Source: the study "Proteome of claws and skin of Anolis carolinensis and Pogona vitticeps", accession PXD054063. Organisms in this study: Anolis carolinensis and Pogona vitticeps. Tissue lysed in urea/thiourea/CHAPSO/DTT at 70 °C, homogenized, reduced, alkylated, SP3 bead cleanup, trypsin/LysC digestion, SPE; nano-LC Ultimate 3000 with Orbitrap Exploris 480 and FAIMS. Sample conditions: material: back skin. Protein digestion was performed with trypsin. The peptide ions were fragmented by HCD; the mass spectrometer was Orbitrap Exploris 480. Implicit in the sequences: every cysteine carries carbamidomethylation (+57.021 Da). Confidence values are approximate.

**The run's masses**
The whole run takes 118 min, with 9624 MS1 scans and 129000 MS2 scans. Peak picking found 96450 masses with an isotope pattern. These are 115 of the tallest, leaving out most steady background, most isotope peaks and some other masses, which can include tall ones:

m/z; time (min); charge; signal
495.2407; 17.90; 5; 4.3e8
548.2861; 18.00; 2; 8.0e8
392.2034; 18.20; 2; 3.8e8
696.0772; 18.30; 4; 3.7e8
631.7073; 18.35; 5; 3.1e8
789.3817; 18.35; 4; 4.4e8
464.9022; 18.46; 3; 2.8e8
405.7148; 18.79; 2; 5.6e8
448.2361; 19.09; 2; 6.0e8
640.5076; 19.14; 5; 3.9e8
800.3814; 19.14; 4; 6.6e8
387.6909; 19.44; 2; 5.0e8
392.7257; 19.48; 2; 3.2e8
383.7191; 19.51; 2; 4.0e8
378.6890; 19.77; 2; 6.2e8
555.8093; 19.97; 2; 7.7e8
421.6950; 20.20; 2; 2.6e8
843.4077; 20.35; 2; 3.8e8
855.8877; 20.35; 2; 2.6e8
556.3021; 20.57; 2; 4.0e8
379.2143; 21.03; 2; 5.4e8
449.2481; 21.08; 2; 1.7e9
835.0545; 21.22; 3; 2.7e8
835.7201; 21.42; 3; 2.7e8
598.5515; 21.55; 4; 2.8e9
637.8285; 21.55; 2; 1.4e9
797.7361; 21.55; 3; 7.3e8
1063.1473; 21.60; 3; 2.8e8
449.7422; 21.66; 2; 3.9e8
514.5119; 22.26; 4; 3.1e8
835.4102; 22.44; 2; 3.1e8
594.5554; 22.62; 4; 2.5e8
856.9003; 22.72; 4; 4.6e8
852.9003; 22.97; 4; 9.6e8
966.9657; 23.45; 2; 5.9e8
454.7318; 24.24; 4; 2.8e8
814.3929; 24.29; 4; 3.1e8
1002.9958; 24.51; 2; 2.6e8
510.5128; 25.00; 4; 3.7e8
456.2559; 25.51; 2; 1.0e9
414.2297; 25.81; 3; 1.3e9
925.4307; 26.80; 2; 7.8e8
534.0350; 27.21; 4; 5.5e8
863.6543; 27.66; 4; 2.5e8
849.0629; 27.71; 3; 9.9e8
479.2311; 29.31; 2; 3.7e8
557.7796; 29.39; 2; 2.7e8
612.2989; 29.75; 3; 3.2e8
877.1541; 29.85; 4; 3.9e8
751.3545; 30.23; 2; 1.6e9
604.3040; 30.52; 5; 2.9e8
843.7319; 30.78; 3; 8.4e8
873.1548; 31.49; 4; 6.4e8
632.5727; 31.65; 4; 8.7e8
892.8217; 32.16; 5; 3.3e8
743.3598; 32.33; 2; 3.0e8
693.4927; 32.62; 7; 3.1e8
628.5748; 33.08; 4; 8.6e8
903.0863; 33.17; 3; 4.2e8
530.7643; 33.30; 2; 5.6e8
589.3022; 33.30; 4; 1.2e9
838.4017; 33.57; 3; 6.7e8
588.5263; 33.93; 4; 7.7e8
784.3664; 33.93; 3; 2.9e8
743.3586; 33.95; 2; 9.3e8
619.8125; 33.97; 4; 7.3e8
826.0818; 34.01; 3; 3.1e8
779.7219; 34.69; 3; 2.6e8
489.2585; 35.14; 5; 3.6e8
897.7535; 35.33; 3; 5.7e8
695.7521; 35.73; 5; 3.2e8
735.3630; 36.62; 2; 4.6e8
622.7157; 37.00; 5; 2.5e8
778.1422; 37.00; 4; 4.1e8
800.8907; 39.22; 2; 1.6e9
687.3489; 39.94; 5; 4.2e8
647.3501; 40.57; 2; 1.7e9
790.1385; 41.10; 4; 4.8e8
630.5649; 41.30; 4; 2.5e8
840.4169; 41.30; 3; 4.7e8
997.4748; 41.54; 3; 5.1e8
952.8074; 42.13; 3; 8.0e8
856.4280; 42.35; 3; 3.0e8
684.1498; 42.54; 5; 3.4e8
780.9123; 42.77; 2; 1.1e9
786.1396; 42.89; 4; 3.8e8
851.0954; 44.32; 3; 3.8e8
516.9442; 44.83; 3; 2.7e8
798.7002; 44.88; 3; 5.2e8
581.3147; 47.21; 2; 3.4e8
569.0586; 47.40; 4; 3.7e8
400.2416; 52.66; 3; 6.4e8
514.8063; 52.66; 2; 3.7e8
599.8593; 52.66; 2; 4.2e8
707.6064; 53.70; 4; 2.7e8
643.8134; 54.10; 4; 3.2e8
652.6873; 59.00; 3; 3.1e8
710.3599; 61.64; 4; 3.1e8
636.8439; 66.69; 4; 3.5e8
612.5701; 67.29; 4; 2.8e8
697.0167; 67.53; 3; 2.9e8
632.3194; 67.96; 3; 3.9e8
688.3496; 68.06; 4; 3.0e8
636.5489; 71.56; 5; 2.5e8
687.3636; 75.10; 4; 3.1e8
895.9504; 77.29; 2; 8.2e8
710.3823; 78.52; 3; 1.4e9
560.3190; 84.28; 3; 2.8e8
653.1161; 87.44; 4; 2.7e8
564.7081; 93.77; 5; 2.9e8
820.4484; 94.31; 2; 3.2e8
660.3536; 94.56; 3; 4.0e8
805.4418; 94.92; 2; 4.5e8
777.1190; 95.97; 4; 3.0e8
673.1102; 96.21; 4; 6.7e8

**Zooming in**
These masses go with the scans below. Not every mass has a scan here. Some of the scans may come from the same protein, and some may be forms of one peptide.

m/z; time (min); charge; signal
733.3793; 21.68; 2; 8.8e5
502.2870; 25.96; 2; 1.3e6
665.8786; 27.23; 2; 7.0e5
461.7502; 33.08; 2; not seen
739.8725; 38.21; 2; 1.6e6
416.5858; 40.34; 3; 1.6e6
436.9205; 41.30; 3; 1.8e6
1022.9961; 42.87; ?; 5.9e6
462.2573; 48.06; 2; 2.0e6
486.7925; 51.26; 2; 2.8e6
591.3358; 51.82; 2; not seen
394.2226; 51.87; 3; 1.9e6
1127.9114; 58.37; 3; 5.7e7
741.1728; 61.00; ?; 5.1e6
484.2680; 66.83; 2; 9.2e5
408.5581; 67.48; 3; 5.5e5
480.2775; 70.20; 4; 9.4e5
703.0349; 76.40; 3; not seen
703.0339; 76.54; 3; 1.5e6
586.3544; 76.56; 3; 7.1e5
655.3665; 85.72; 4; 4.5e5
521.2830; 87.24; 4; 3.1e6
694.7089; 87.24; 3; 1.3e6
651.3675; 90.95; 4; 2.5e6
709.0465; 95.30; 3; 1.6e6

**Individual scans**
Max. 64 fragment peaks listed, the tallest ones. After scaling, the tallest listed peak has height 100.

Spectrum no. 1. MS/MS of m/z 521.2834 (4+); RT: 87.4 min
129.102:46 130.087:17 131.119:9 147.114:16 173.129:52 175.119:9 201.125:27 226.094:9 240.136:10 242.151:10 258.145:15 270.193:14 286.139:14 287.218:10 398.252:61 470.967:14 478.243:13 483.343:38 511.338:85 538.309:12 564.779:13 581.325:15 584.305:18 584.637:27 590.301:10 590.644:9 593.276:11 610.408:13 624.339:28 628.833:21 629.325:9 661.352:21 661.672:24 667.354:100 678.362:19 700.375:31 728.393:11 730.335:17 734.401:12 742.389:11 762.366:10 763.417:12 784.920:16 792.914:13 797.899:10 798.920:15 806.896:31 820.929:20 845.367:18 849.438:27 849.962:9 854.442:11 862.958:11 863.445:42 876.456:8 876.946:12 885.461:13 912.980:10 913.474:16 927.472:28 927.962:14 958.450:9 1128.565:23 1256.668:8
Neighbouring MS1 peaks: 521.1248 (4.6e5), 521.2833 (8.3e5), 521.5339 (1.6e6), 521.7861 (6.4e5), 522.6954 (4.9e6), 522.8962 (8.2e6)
First choice: LSLQDAVVKGLIDHDMATR
ID confidence: 0.99
Peak identities: y1 (175.119), y4 (478.243), y5 (593.276), y6 (730.335), y7 (845.367), y8 (958.450), y10 (1128.565), y10++ (564.779), y11 (1256.668), y11++ (628.833), y12++ (678.362), y14++ (763.417), y15++ (820.929), y16+++ (590.301), b2 (201.125), y16-NH3++ (876.456), a2 (173.129), DAV internal (286.139)

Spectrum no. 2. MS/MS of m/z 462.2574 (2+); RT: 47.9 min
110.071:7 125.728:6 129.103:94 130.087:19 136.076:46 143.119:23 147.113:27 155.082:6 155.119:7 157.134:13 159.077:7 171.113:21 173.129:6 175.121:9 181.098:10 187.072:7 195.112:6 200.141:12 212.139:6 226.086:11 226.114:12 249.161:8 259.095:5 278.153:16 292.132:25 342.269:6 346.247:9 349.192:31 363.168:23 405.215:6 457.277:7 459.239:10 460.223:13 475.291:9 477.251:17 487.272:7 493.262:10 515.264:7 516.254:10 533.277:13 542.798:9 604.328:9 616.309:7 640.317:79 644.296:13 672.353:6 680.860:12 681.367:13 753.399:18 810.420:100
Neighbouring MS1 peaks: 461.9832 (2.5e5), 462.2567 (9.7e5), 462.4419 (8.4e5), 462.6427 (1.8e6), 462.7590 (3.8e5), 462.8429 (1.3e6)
First choice: LGIYQAMK
ID confidence: 0.99
Peak identities: y1 (147.113), y2 (278.153), y3 (349.192), y4 (477.251), y5 (640.317), y6 (753.399), y7 (810.420), b2 (171.113), y1-H2O (129.103), y1-NH3 (130.087), y4-H2O (459.239), y4-NH3 (460.223), a2 (143.119), YQ internal (292.132), YQA internal (363.168), IYQ internal (405.215), Imm-Y (136.076)

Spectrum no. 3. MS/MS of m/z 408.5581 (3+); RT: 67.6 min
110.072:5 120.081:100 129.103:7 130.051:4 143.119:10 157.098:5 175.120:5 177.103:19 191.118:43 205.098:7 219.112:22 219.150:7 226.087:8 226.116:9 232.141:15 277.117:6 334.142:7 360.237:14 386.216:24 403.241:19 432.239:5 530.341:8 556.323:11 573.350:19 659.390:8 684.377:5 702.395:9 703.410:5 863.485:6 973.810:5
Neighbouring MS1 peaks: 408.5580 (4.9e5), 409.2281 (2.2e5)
First choice: no peptide assigned

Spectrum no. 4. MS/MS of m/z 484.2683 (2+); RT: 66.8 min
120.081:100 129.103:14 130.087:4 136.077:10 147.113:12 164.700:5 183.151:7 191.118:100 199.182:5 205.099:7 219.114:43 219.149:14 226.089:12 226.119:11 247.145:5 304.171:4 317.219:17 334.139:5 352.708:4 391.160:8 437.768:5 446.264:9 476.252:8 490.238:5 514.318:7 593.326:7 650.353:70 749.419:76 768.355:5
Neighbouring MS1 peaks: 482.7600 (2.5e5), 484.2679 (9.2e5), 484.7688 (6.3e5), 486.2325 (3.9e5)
First choice: AFVGFEGIK
ID confidence: 0.99
Peak identities: y1 (147.113), y3 (317.219), y4 (446.264), y5 (593.326), y6 (650.353), y7 (749.419), b2 (219.114), y1-H2O (129.103), y1-NH3 (130.087), a2 (191.118), GF internal (205.099), FV-CO internal (219.149), FV internal (247.145), GFE internal (334.139), GFEG internal (391.160), Imm-F (120.081)

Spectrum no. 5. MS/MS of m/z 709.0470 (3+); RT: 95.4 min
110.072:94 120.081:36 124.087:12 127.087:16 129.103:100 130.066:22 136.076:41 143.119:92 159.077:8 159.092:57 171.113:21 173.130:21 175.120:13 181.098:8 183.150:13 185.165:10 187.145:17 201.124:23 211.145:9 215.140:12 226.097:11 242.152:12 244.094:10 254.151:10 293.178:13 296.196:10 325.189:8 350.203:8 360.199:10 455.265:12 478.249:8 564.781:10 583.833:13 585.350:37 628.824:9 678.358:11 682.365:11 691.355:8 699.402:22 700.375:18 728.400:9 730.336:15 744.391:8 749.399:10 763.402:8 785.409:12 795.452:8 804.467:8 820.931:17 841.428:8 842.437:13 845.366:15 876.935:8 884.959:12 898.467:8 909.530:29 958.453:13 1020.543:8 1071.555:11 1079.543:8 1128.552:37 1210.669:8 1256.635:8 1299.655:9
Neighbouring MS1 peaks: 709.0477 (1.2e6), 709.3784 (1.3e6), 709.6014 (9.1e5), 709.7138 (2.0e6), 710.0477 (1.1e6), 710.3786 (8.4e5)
First choice: unassigned

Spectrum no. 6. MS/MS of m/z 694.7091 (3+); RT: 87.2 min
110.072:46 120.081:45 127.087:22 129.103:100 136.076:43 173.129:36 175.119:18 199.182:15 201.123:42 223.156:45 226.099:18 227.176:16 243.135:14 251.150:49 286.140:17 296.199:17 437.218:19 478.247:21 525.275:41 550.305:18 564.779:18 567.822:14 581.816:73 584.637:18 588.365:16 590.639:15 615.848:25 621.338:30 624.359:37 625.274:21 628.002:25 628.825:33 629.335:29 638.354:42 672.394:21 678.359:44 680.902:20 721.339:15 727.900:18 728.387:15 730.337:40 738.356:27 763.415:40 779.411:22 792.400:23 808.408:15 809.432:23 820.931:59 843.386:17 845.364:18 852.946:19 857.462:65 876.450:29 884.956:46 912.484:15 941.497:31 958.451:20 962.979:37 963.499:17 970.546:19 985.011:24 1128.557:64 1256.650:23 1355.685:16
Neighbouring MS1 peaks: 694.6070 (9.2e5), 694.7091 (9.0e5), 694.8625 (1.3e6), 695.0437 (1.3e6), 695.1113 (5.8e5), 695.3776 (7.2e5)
The same neutral mass as scan 1, in a different charge state and at about the same time. Recurring here: scan 1's y8, y10, y10++, y11, y11++, y12++, y14++ and y15++.
First choice: LSLQDAVVKGLIDHDMATR
ID confidence: 0.99
Peak identities: y1 (175.119), y4 (478.247), y6 (730.337), y7 (845.364), y8 (958.451), y10 (1128.557), y10++ (564.779), y11 (1256.650), y11++ (628.825), y12++ (678.359), y13++ (727.900), y14++ (763.415), y15++ (820.931), y16++ (884.956), y17++ (941.497), y17+++ (628.002), y18++ (985.011), b2 (201.123), y16-NH3++ (876.450), b3-H2O (296.199), b8-NH3 (809.432), a2 (173.129), DAV internal (286.140), Imm-H (110.072)

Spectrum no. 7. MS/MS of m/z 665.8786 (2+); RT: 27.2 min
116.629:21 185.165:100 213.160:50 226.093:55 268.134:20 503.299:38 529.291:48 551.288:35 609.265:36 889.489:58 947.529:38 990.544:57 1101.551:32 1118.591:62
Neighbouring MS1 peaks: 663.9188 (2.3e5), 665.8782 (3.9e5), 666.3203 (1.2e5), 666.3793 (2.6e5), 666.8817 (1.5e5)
First choice: LVQTSQK[+43.0058]NTLR
ID confidence: 0.85
Competing matches: anything else (prob. 0.15)
Peak identities: y4 (503.299), y7 (889.489), y8 (990.544), y9 (1118.591), b2 (213.160), b5 (529.291), y9-NH3 (1101.551), y9-NH3++ (551.288), a2 (185.165)

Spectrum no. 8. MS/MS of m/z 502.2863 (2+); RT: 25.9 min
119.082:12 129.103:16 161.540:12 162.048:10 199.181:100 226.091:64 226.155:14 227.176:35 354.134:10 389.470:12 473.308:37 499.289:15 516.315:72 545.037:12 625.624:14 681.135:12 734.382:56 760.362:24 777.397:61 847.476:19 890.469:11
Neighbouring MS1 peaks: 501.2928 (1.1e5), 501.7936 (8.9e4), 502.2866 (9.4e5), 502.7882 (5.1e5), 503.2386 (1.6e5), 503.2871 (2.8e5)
First choice: ILTCPK[+43.0058]TK
ID confidence: 0.40
Competing matches: anything else (prob. 0.60)
Peak identities: y4 (516.315), y6 (777.397), y7 (890.469), b2 (227.176), y1-H2O (129.103), y4-NH3 (499.289), y6-NH3 (760.362), a2 (199.181)

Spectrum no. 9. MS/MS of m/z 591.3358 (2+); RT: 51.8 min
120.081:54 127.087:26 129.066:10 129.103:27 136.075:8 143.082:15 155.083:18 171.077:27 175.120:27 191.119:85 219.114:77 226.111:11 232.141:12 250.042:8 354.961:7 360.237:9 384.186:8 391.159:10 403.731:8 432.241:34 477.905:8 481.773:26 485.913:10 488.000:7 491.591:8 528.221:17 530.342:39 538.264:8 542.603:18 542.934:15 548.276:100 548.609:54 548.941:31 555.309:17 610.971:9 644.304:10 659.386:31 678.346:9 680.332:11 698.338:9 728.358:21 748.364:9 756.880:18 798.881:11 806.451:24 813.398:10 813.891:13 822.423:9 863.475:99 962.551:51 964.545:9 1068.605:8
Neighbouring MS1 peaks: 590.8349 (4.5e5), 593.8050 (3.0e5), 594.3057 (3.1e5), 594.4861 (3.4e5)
First choice: AFVGFEGIKGR picked at isotope +1
ID confidence: 0.99
Peak identities: y1 (175.120), y2 (232.141), y3 (360.237), y5 (530.342), y6 (659.386), y7 (806.451), y7++ (403.731), y8 (863.475), y8++ (432.241), y9 (962.551), y9++ (481.773), y10++ (555.309), b2 (219.114), a2 (191.119), GFEG internal (391.159), Imm-F (120.081)

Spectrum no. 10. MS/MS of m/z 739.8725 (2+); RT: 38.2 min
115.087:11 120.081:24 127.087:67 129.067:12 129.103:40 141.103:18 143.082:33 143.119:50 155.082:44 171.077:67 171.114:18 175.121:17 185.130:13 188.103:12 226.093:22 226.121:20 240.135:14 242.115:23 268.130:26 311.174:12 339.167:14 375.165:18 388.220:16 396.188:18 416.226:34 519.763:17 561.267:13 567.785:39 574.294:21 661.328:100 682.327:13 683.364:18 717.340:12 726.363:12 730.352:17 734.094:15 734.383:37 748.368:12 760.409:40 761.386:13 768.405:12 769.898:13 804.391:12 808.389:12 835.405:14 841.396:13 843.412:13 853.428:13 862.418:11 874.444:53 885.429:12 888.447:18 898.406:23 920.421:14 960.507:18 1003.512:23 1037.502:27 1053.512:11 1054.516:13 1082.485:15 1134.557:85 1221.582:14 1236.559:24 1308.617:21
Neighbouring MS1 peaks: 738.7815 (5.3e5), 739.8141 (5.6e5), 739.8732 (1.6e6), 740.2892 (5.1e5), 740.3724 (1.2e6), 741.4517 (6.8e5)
First choice: GISSPYNVSSAPGSR
ID confidence: 0.99
Peak identities: y1 (175.121), y4 (416.226), y6 (574.294), y7 (661.328), y8 (760.409), y9 (874.444), y10 (1037.502), y11 (1134.557), y11++ (567.785), y12 (1221.582), y13 (1308.617), b2 (171.114), b3-H2O (240.135), a2 (143.119), APG internal (226.121), PGS internal (242.115), PYN internal (375.165), PYNVS internal (561.267)

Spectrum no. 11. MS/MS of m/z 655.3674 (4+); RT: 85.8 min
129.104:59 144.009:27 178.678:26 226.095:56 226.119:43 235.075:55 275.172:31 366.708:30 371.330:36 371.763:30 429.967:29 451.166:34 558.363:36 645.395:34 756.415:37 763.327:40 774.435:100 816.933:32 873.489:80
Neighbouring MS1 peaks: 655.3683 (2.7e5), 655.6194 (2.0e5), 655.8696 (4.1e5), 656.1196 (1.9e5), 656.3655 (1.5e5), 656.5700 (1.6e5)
First choice: SM[+15.9949]SFPGIRKPISVSELVESGIIQK
ID confidence: 0.90
Peak identities: y2 (275.172), y5 (558.363), y6 (645.395), y7 (774.435), b2 (235.075), b15++ (816.933), y1-H2O (129.104), y7-H2O (756.415), b4-H2O (451.166)

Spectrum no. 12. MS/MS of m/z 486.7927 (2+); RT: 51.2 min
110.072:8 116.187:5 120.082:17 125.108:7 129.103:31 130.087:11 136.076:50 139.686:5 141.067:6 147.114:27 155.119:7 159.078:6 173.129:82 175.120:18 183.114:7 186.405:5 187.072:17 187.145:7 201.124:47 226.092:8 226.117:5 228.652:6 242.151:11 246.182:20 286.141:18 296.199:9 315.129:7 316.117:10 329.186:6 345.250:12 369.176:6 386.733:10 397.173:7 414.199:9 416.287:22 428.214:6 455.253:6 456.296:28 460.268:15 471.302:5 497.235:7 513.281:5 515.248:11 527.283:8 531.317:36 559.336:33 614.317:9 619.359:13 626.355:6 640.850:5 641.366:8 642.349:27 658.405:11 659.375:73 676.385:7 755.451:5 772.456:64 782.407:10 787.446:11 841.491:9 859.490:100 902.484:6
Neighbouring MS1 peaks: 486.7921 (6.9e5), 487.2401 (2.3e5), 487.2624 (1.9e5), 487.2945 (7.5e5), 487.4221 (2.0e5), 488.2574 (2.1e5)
Relative to scan 6, this peptide measures about 1109.53 Da lighter. Recurring here: scan 6's b2. Moved by the same mass, divided by the ion's charge: that scan's y11 to 147.114 (y1 here), y17++ to 386.733 (y7++ here).
First choice: LSLQDAVVK
ID confidence: 0.99
Peak identities: y1 (147.114), y2 (246.182), y3 (345.250), y4 (416.287), y5 (531.317), y6 (659.375), y7 (772.456), y7++ (386.733), y8 (859.490), b2 (201.124), y1-H2O (129.103), y1-NH3 (130.087), y6-H2O (641.366), y6-NH3 (642.349), y8-H2O (841.491), b2-H2O (183.114), b3-H2O (296.199), a2 (173.129), DA-CO internal (159.078), DA internal (187.072), LQ internal (242.151), DAV internal (286.141), QDA internal (315.129), SLQ internal (329.186), QDAV internal (414.199), LQDA internal (428.214)

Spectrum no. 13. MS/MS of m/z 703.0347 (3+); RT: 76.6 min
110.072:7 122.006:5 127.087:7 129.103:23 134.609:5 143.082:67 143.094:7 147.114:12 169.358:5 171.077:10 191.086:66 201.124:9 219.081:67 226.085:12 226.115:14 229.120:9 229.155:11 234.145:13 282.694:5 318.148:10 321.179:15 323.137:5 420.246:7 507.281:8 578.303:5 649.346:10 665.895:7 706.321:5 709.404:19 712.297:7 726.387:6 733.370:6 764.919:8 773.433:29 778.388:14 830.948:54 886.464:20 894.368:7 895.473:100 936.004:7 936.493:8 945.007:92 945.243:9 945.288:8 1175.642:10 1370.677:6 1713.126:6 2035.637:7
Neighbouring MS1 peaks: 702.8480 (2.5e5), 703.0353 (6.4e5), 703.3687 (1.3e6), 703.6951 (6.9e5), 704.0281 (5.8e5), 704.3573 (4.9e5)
First choice: SMVEDQSGLRLLEAASVSSK
ID confidence: 0.99
Peak identities: y1 (147.114), y2 (234.145), y3 (321.179), y4 (420.246), y5 (507.281), y6 (578.303), y7 (649.346), y8 (778.388), y13++ (665.895), y14++ (709.404), y15++ (773.433), y16++ (830.948), y17++ (895.473), y18++ (945.007), b2 (219.081), b3 (318.148), y1-H2O (129.103), y15-NH3++ (764.919), y17-H2O++ (886.464), y18-H2O++ (936.004), y18-NH3++ (936.493), a2 (191.086), AA internal (143.082), VE-CO internal (201.124), VE internal (229.120)

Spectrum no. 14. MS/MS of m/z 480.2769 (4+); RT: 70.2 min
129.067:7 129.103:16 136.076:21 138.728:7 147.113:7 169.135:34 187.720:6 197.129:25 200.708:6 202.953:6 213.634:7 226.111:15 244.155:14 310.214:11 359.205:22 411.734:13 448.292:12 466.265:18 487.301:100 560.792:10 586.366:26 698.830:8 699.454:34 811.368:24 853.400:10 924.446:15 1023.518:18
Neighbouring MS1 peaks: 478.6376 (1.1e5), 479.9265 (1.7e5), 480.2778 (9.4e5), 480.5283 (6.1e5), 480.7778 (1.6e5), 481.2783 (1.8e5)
First choice: AGYFDKEIVPVLVPSRK
ID confidence: 0.99
Peak identities: y1 (147.113), y4 (487.301), y4++ (244.155), y5 (586.366), y6 (699.454), y8++ (448.292), b2 (129.067), b7 (811.368), b8 (924.446), b9 (1023.518), b10++ (560.792), y1-H2O (129.103), VP-CO internal (169.135), VP internal (197.129), IVP internal (310.214), Imm-Y (136.076)

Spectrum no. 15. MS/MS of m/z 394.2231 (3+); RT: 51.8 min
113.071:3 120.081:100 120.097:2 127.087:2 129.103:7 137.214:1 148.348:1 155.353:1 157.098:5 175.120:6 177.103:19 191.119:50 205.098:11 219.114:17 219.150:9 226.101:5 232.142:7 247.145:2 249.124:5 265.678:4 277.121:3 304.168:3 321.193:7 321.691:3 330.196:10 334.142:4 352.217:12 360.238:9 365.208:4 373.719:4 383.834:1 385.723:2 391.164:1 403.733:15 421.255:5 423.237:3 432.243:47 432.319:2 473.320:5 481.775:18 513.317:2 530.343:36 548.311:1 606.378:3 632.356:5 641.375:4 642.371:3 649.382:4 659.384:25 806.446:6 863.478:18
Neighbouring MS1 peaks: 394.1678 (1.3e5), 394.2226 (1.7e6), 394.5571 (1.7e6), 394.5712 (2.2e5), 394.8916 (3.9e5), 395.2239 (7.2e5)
Against scan 4, this peptide measures about 213.13 Da heavier. The peaks in common include scan 4's b2. Shifted by that mass: scan 4's y1 to 360.238 (y3 here), y3 to 530.343 (y5 here), y4 to 659.384 (y6 here), y5 to 806.446 (y7 here), y6 to 863.478 (y8 here).
First choice: AFVGFEGIKGR
ID confidence: 0.99
Peak identities: y1 (175.120), y2 (232.142), y3 (360.238), y4 (473.320), y5 (530.343), y5++ (265.678), y6 (659.384), y6++ (330.196), y7 (806.446), y7++ (403.733), y8 (863.478), y8++ (432.243), y9++ (481.775), b2 (219.114), y5-NH3 (513.317), y6-H2O (641.375), y6-H2O++ (321.193), y8-H2O++ (423.237), a2 (191.119), VG-CO internal (129.103), VG internal (157.098), GF-CO internal (177.103), GF internal (205.098), FV-CO internal (219.150), FV internal (247.145), FE-CO internal (249.124), FE internal (277.121), FVG internal (304.168), GFE internal (334.142), GFEG internal (391.164), Imm-F (120.081)

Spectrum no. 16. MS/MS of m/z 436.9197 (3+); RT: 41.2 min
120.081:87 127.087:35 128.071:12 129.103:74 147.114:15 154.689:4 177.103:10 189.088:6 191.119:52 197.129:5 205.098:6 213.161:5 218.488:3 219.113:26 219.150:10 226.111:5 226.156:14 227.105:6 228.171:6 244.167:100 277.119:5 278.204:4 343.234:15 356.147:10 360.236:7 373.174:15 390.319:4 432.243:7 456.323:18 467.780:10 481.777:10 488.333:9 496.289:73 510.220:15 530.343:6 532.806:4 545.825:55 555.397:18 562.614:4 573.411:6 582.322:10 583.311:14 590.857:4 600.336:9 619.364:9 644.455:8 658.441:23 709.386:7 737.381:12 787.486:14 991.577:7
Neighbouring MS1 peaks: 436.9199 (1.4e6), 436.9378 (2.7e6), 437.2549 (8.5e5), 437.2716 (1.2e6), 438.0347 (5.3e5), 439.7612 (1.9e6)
Against scan 15, this peptide measures about 128.09 Da heavier. Recurring here: scan 15's b2. Moved by the same mass, divided by the ion's charge: scan 15's y2 to 360.236 (y3 here), y3 to 488.333 (y4 here), y5 to 658.441 (y6 here), y6 to 787.486 (y7 here), y7++ to 467.780 (y8++ here).
First choice: AFVGFEGIKGRK
ID confidence: 0.99
Peak identities: y1 (147.114), y3 (360.236), y4 (488.333), y6 (658.441), y7 (787.486), y8++ (467.780), y9 (991.577), y9++ (496.289), y10++ (545.825), y11++ (619.364), b2 (219.113), y1-H2O (129.103), a2 (191.119), GF-CO internal (177.103), GF internal (205.098), FE internal (277.119), Imm-F (120.081)

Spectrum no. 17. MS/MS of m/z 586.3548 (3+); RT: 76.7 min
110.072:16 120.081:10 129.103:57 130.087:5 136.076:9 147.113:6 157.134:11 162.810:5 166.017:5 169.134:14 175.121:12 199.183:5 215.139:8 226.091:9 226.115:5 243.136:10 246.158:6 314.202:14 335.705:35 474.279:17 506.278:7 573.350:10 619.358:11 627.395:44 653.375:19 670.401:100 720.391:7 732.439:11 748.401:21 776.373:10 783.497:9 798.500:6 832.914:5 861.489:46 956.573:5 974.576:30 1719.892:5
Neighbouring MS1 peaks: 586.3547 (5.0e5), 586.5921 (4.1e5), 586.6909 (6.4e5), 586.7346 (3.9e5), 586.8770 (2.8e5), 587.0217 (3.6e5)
First choice: IEPHTGLLLLPVQK[+43.0058]R
ID confidence: 0.90
Peak identities: y1 (175.121), y3 (474.279), y4 (573.350), y5 (670.401), y5++ (335.705), y6 (783.497), b2 (243.136), b7 (748.401), b8 (861.489), b9 (974.576), y5-NH3 (653.375), b9-H2O (956.573), a2 (215.139), PHTGL internal (506.278), PHTGLL internal (619.358), Imm-H (110.072)

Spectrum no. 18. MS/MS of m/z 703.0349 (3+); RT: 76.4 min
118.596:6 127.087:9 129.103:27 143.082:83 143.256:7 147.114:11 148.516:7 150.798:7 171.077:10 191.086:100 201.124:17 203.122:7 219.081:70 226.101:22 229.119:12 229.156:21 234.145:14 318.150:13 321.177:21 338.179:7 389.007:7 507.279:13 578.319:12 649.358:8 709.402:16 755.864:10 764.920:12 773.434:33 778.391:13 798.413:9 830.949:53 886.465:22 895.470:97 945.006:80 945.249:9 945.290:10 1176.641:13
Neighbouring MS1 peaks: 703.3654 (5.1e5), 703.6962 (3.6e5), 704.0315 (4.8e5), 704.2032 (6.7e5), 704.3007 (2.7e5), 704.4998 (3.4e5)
Same precursor as scan 13 and at about the same time. Shared peaks include scan 13's y5, y7, y8, y14++, y15++, y16++, y17++ and y18++.
First choice: SMVEDQSGLRLLEAASVSSK
ID confidence: 0.99
Peak identities: y1 (147.114), y2 (234.145), y3 (321.177), y5 (507.279), y6 (578.319), y7 (649.358), y8 (778.391), y14++ (709.402), y15++ (773.434), y16++ (830.949), y17++ (895.470), y18++ (945.006), b2 (219.081), b3 (318.150), y1-H2O (129.103), y15-NH3++ (764.920), y17-H2O++ (886.465), a2 (191.086), AA internal (143.082), VE-CO internal (201.124), VE internal (229.119)

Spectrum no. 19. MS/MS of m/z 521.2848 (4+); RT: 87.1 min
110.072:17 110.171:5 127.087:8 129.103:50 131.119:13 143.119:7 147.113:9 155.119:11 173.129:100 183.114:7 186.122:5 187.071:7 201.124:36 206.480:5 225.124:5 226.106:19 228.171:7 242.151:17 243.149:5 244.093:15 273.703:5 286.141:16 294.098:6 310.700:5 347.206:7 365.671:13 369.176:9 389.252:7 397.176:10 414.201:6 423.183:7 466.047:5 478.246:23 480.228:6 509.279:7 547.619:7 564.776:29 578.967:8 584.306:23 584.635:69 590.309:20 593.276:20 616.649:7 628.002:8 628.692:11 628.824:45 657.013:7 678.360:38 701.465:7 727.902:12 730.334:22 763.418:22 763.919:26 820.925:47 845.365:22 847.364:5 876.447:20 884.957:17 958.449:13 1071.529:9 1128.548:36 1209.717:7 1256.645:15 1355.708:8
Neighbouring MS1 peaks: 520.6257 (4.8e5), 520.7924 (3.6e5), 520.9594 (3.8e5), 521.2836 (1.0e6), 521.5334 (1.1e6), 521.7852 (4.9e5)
Same neutral mass as scan 6, at another charge and at about the same time. Recurring here: scan 6's y11, y11++, y12++, y13++, y14++, y15++, y16++ and y17+++.
First choice: LSLQDAVVKGLIDHDMATR
ID confidence: 0.99
Peak identities: y3 (347.206), y4 (478.246), y5 (593.276), y6 (730.334), y6++ (365.671), y7 (845.365), y7++ (423.183), y8 (958.449), y9 (1071.529), y10 (1128.548), y10++ (564.776), y11 (1256.645), y11++ (628.824), y12 (1355.708), y12++ (678.360), y13++ (727.902), y14++ (763.418), y14+++ (509.279), y15++ (820.925), y15+++ (547.619), y16++ (884.957), y16+++ (590.309), y17+++ (628.002), y18+++ (657.013), b2 (201.124), y16-NH3++ (876.447), b2-H2O (183.114), a2 (173.129), DA internal (187.071), VK internal (228.171), LQ internal (242.151), QD internal (244.093), DAV internal (286.141), QDAV internal (414.201), Imm-H (110.072), y14++ M+1 (763.919)

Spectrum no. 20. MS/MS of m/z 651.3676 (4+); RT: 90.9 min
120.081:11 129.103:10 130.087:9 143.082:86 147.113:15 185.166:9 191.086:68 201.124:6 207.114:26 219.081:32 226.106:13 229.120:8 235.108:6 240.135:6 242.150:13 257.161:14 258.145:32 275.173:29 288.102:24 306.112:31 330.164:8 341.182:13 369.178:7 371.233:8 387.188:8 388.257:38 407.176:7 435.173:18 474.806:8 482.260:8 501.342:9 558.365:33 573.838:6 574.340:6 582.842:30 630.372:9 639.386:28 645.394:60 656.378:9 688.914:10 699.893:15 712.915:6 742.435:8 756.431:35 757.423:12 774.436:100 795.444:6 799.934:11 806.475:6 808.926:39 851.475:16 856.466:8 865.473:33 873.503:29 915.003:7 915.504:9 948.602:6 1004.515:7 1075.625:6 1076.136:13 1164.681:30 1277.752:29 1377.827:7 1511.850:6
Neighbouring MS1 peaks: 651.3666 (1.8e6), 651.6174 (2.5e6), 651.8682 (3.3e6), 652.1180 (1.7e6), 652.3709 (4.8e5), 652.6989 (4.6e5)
Relative to scan 11, the neutral mass is about 16.00 Da lighter. The peaks in common include that scan's y2, y5, y6 and y7. Moved by the same mass, divided by the ion's charge: scan 11's b2 to 219.081, b15++ to 808.926.
First choice: SMSFPGIRKPISVSELVESGIIQK
ID confidence: 0.99
Peak identities: y1 (147.113), y2 (275.173), y3 (388.257), y4 (501.342), y5 (558.365), y6 (645.394), y7 (774.436), y8 (873.503), y20++ (1075.625), y22+++ (795.444), b2 (219.081), b3 (306.112), b9 (1004.515), b15++ (808.926), b16++ (865.473), b17++ (915.003), y1-H2O (129.103), y1-NH3 (130.087), y2-H2O (257.161), y2-NH3 (258.145), y3-NH3 (371.233), y7-H2O (756.431), y7-NH3 (757.423), y8-NH3 (856.466), y14-H2O++ (742.435), b3-H2O (288.102), b4-H2O (435.173), b15-H2O++ (799.934), a2 (191.086), IS internal (201.124), SF-CO internal (207.114), VE internal (229.120), SF internal (235.108), IQ internal (242.150), SEL internal (330.164), ESGI internal (387.188), Imm-F (120.081), b17++ M+1 (915.504)

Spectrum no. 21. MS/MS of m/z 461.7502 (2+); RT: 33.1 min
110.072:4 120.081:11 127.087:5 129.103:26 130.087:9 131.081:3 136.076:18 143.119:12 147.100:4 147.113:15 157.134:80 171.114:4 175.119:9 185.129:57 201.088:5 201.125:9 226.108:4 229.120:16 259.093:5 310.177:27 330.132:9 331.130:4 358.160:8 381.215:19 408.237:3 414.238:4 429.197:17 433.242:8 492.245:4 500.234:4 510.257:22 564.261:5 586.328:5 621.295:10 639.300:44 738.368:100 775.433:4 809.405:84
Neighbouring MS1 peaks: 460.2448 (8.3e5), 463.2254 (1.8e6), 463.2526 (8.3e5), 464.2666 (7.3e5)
First choice: LAVEEAYK
ID confidence: 0.99
Peak identities: y1 (147.113), y2 (310.177), y3 (381.215), y4 (510.257), y5 (639.300), y6 (738.368), y7 (809.405), b2 (185.129), y1-H2O (129.103), y1-NH3 (130.087), y4-H2O (492.245), y5-H2O (621.295), a2 (157.134), AV-CO internal (143.119), AV internal (171.114), EA internal (201.088), VE-CO internal (201.125), VE internal (229.120), EE internal (259.093), EEA internal (330.132), VEE internal (358.160), AVEE internal (429.197), Imm-Y (136.076)

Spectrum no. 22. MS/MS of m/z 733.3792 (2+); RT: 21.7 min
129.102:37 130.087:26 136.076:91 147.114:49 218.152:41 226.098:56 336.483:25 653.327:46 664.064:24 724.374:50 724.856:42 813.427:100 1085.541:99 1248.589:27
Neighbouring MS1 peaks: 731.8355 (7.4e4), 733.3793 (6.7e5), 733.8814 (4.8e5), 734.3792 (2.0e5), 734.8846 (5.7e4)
First choice: TAQRLQDTGNYAK
ID confidence: 0.90
Peak identities: y1 (147.114), y2 (218.152), y6 (653.327), b7 (813.427), b10 (1085.541), y1-H2O (129.102), y1-NH3 (130.087), prec-H2O++ (724.374), Imm-Y (136.076)

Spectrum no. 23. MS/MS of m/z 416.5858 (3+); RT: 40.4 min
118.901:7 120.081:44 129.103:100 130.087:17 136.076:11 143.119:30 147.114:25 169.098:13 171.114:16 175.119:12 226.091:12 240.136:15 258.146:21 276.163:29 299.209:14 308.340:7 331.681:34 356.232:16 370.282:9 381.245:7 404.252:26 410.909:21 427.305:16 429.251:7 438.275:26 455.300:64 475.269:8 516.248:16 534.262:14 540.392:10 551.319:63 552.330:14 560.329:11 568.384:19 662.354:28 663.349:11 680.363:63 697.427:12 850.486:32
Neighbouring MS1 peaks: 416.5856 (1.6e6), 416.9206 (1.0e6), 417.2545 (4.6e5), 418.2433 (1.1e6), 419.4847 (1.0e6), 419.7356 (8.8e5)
First choice: KGLVGIEFKEK
ID confidence: 0.99
Peak identities: y1 (147.114), y3 (404.252), y4 (551.319), y4++ (276.163), y5 (680.363), y8++ (475.269), y10++ (560.329), b3 (299.209), b5 (455.300), b6 (568.384), b7 (697.427), y1-H2O (129.103), y1-NH3 (130.087), y2-H2O (258.146), y5-H2O (662.354), y5-H2O++ (331.681), b2-NH3 (169.098), b5-NH3 (438.275), a5 (427.305), a6 (540.392), prec-NH3+++ (410.909), GL-CO internal (143.119), GL internal (171.114), Imm-F (120.081)

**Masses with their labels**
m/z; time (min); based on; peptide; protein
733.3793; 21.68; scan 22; TAQRLQDTGNYAK; DSP
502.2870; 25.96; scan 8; ILTCPK[+43.0058]TK (only a guess); DSP, if the peptide is right
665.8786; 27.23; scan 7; LVQTSQK[+43.0058]NTLR; DSP
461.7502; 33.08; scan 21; LAVEEAYK; DSP
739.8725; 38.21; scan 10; GISSPYNVSSAPGSR; DSP
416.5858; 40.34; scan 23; KGLVGIEFKEK; DSP
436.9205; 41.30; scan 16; AFVGFEGIKGRK; DSP
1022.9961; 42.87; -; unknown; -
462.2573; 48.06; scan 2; LGIYQAMK; DSP
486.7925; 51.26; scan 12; LSLQDAVVK; DSP
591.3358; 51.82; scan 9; AFVGFEGIKGR picked at isotope +1; DSP
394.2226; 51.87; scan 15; AFVGFEGIKGR; DSP
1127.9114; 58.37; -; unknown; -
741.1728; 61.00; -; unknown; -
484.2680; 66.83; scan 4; AFVGFEGIK; DSP
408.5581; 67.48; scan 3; unknown; -
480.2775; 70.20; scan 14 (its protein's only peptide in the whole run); AGYFDKEIVPVLVPSRK; ACAT2 (rests on one peptide)
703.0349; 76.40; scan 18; SMVEDQSGLRLLEAASVSSK; DSP
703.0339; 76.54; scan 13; SMVEDQSGLRLLEAASVSSK; DSP
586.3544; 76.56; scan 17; IEPHTGLLLLPVQK[+43.0058]R; DSP
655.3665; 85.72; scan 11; SM[+15.9949]SFPGIRKPISVSELVESGIIQK; DSP
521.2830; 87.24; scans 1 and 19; LSLQDAVVKGLIDHDMATR; DSP
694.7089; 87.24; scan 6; LSLQDAVVKGLIDHDMATR; DSP
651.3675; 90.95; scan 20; SMSFPGIRKPISVSELVESGIIQK; DSP
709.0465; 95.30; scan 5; unknown; -

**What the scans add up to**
- Scans 1, 2, 4, 6, 7, 9, 10, 11, 12, 13, 15, 16, 17, 18, 19, 20, 21, 22 and 23: 14 peptides of Desmoplakin isoform X1 (DSP, A0ABM5GAM5). These scans cover residues 2215-2253, 2295-2302, 2333-2351, 2475-2485, 2682-2700, 2707-2718, 2773-2785 and 2805-2839 of its 2882 residues. Scan 8 may belong here too.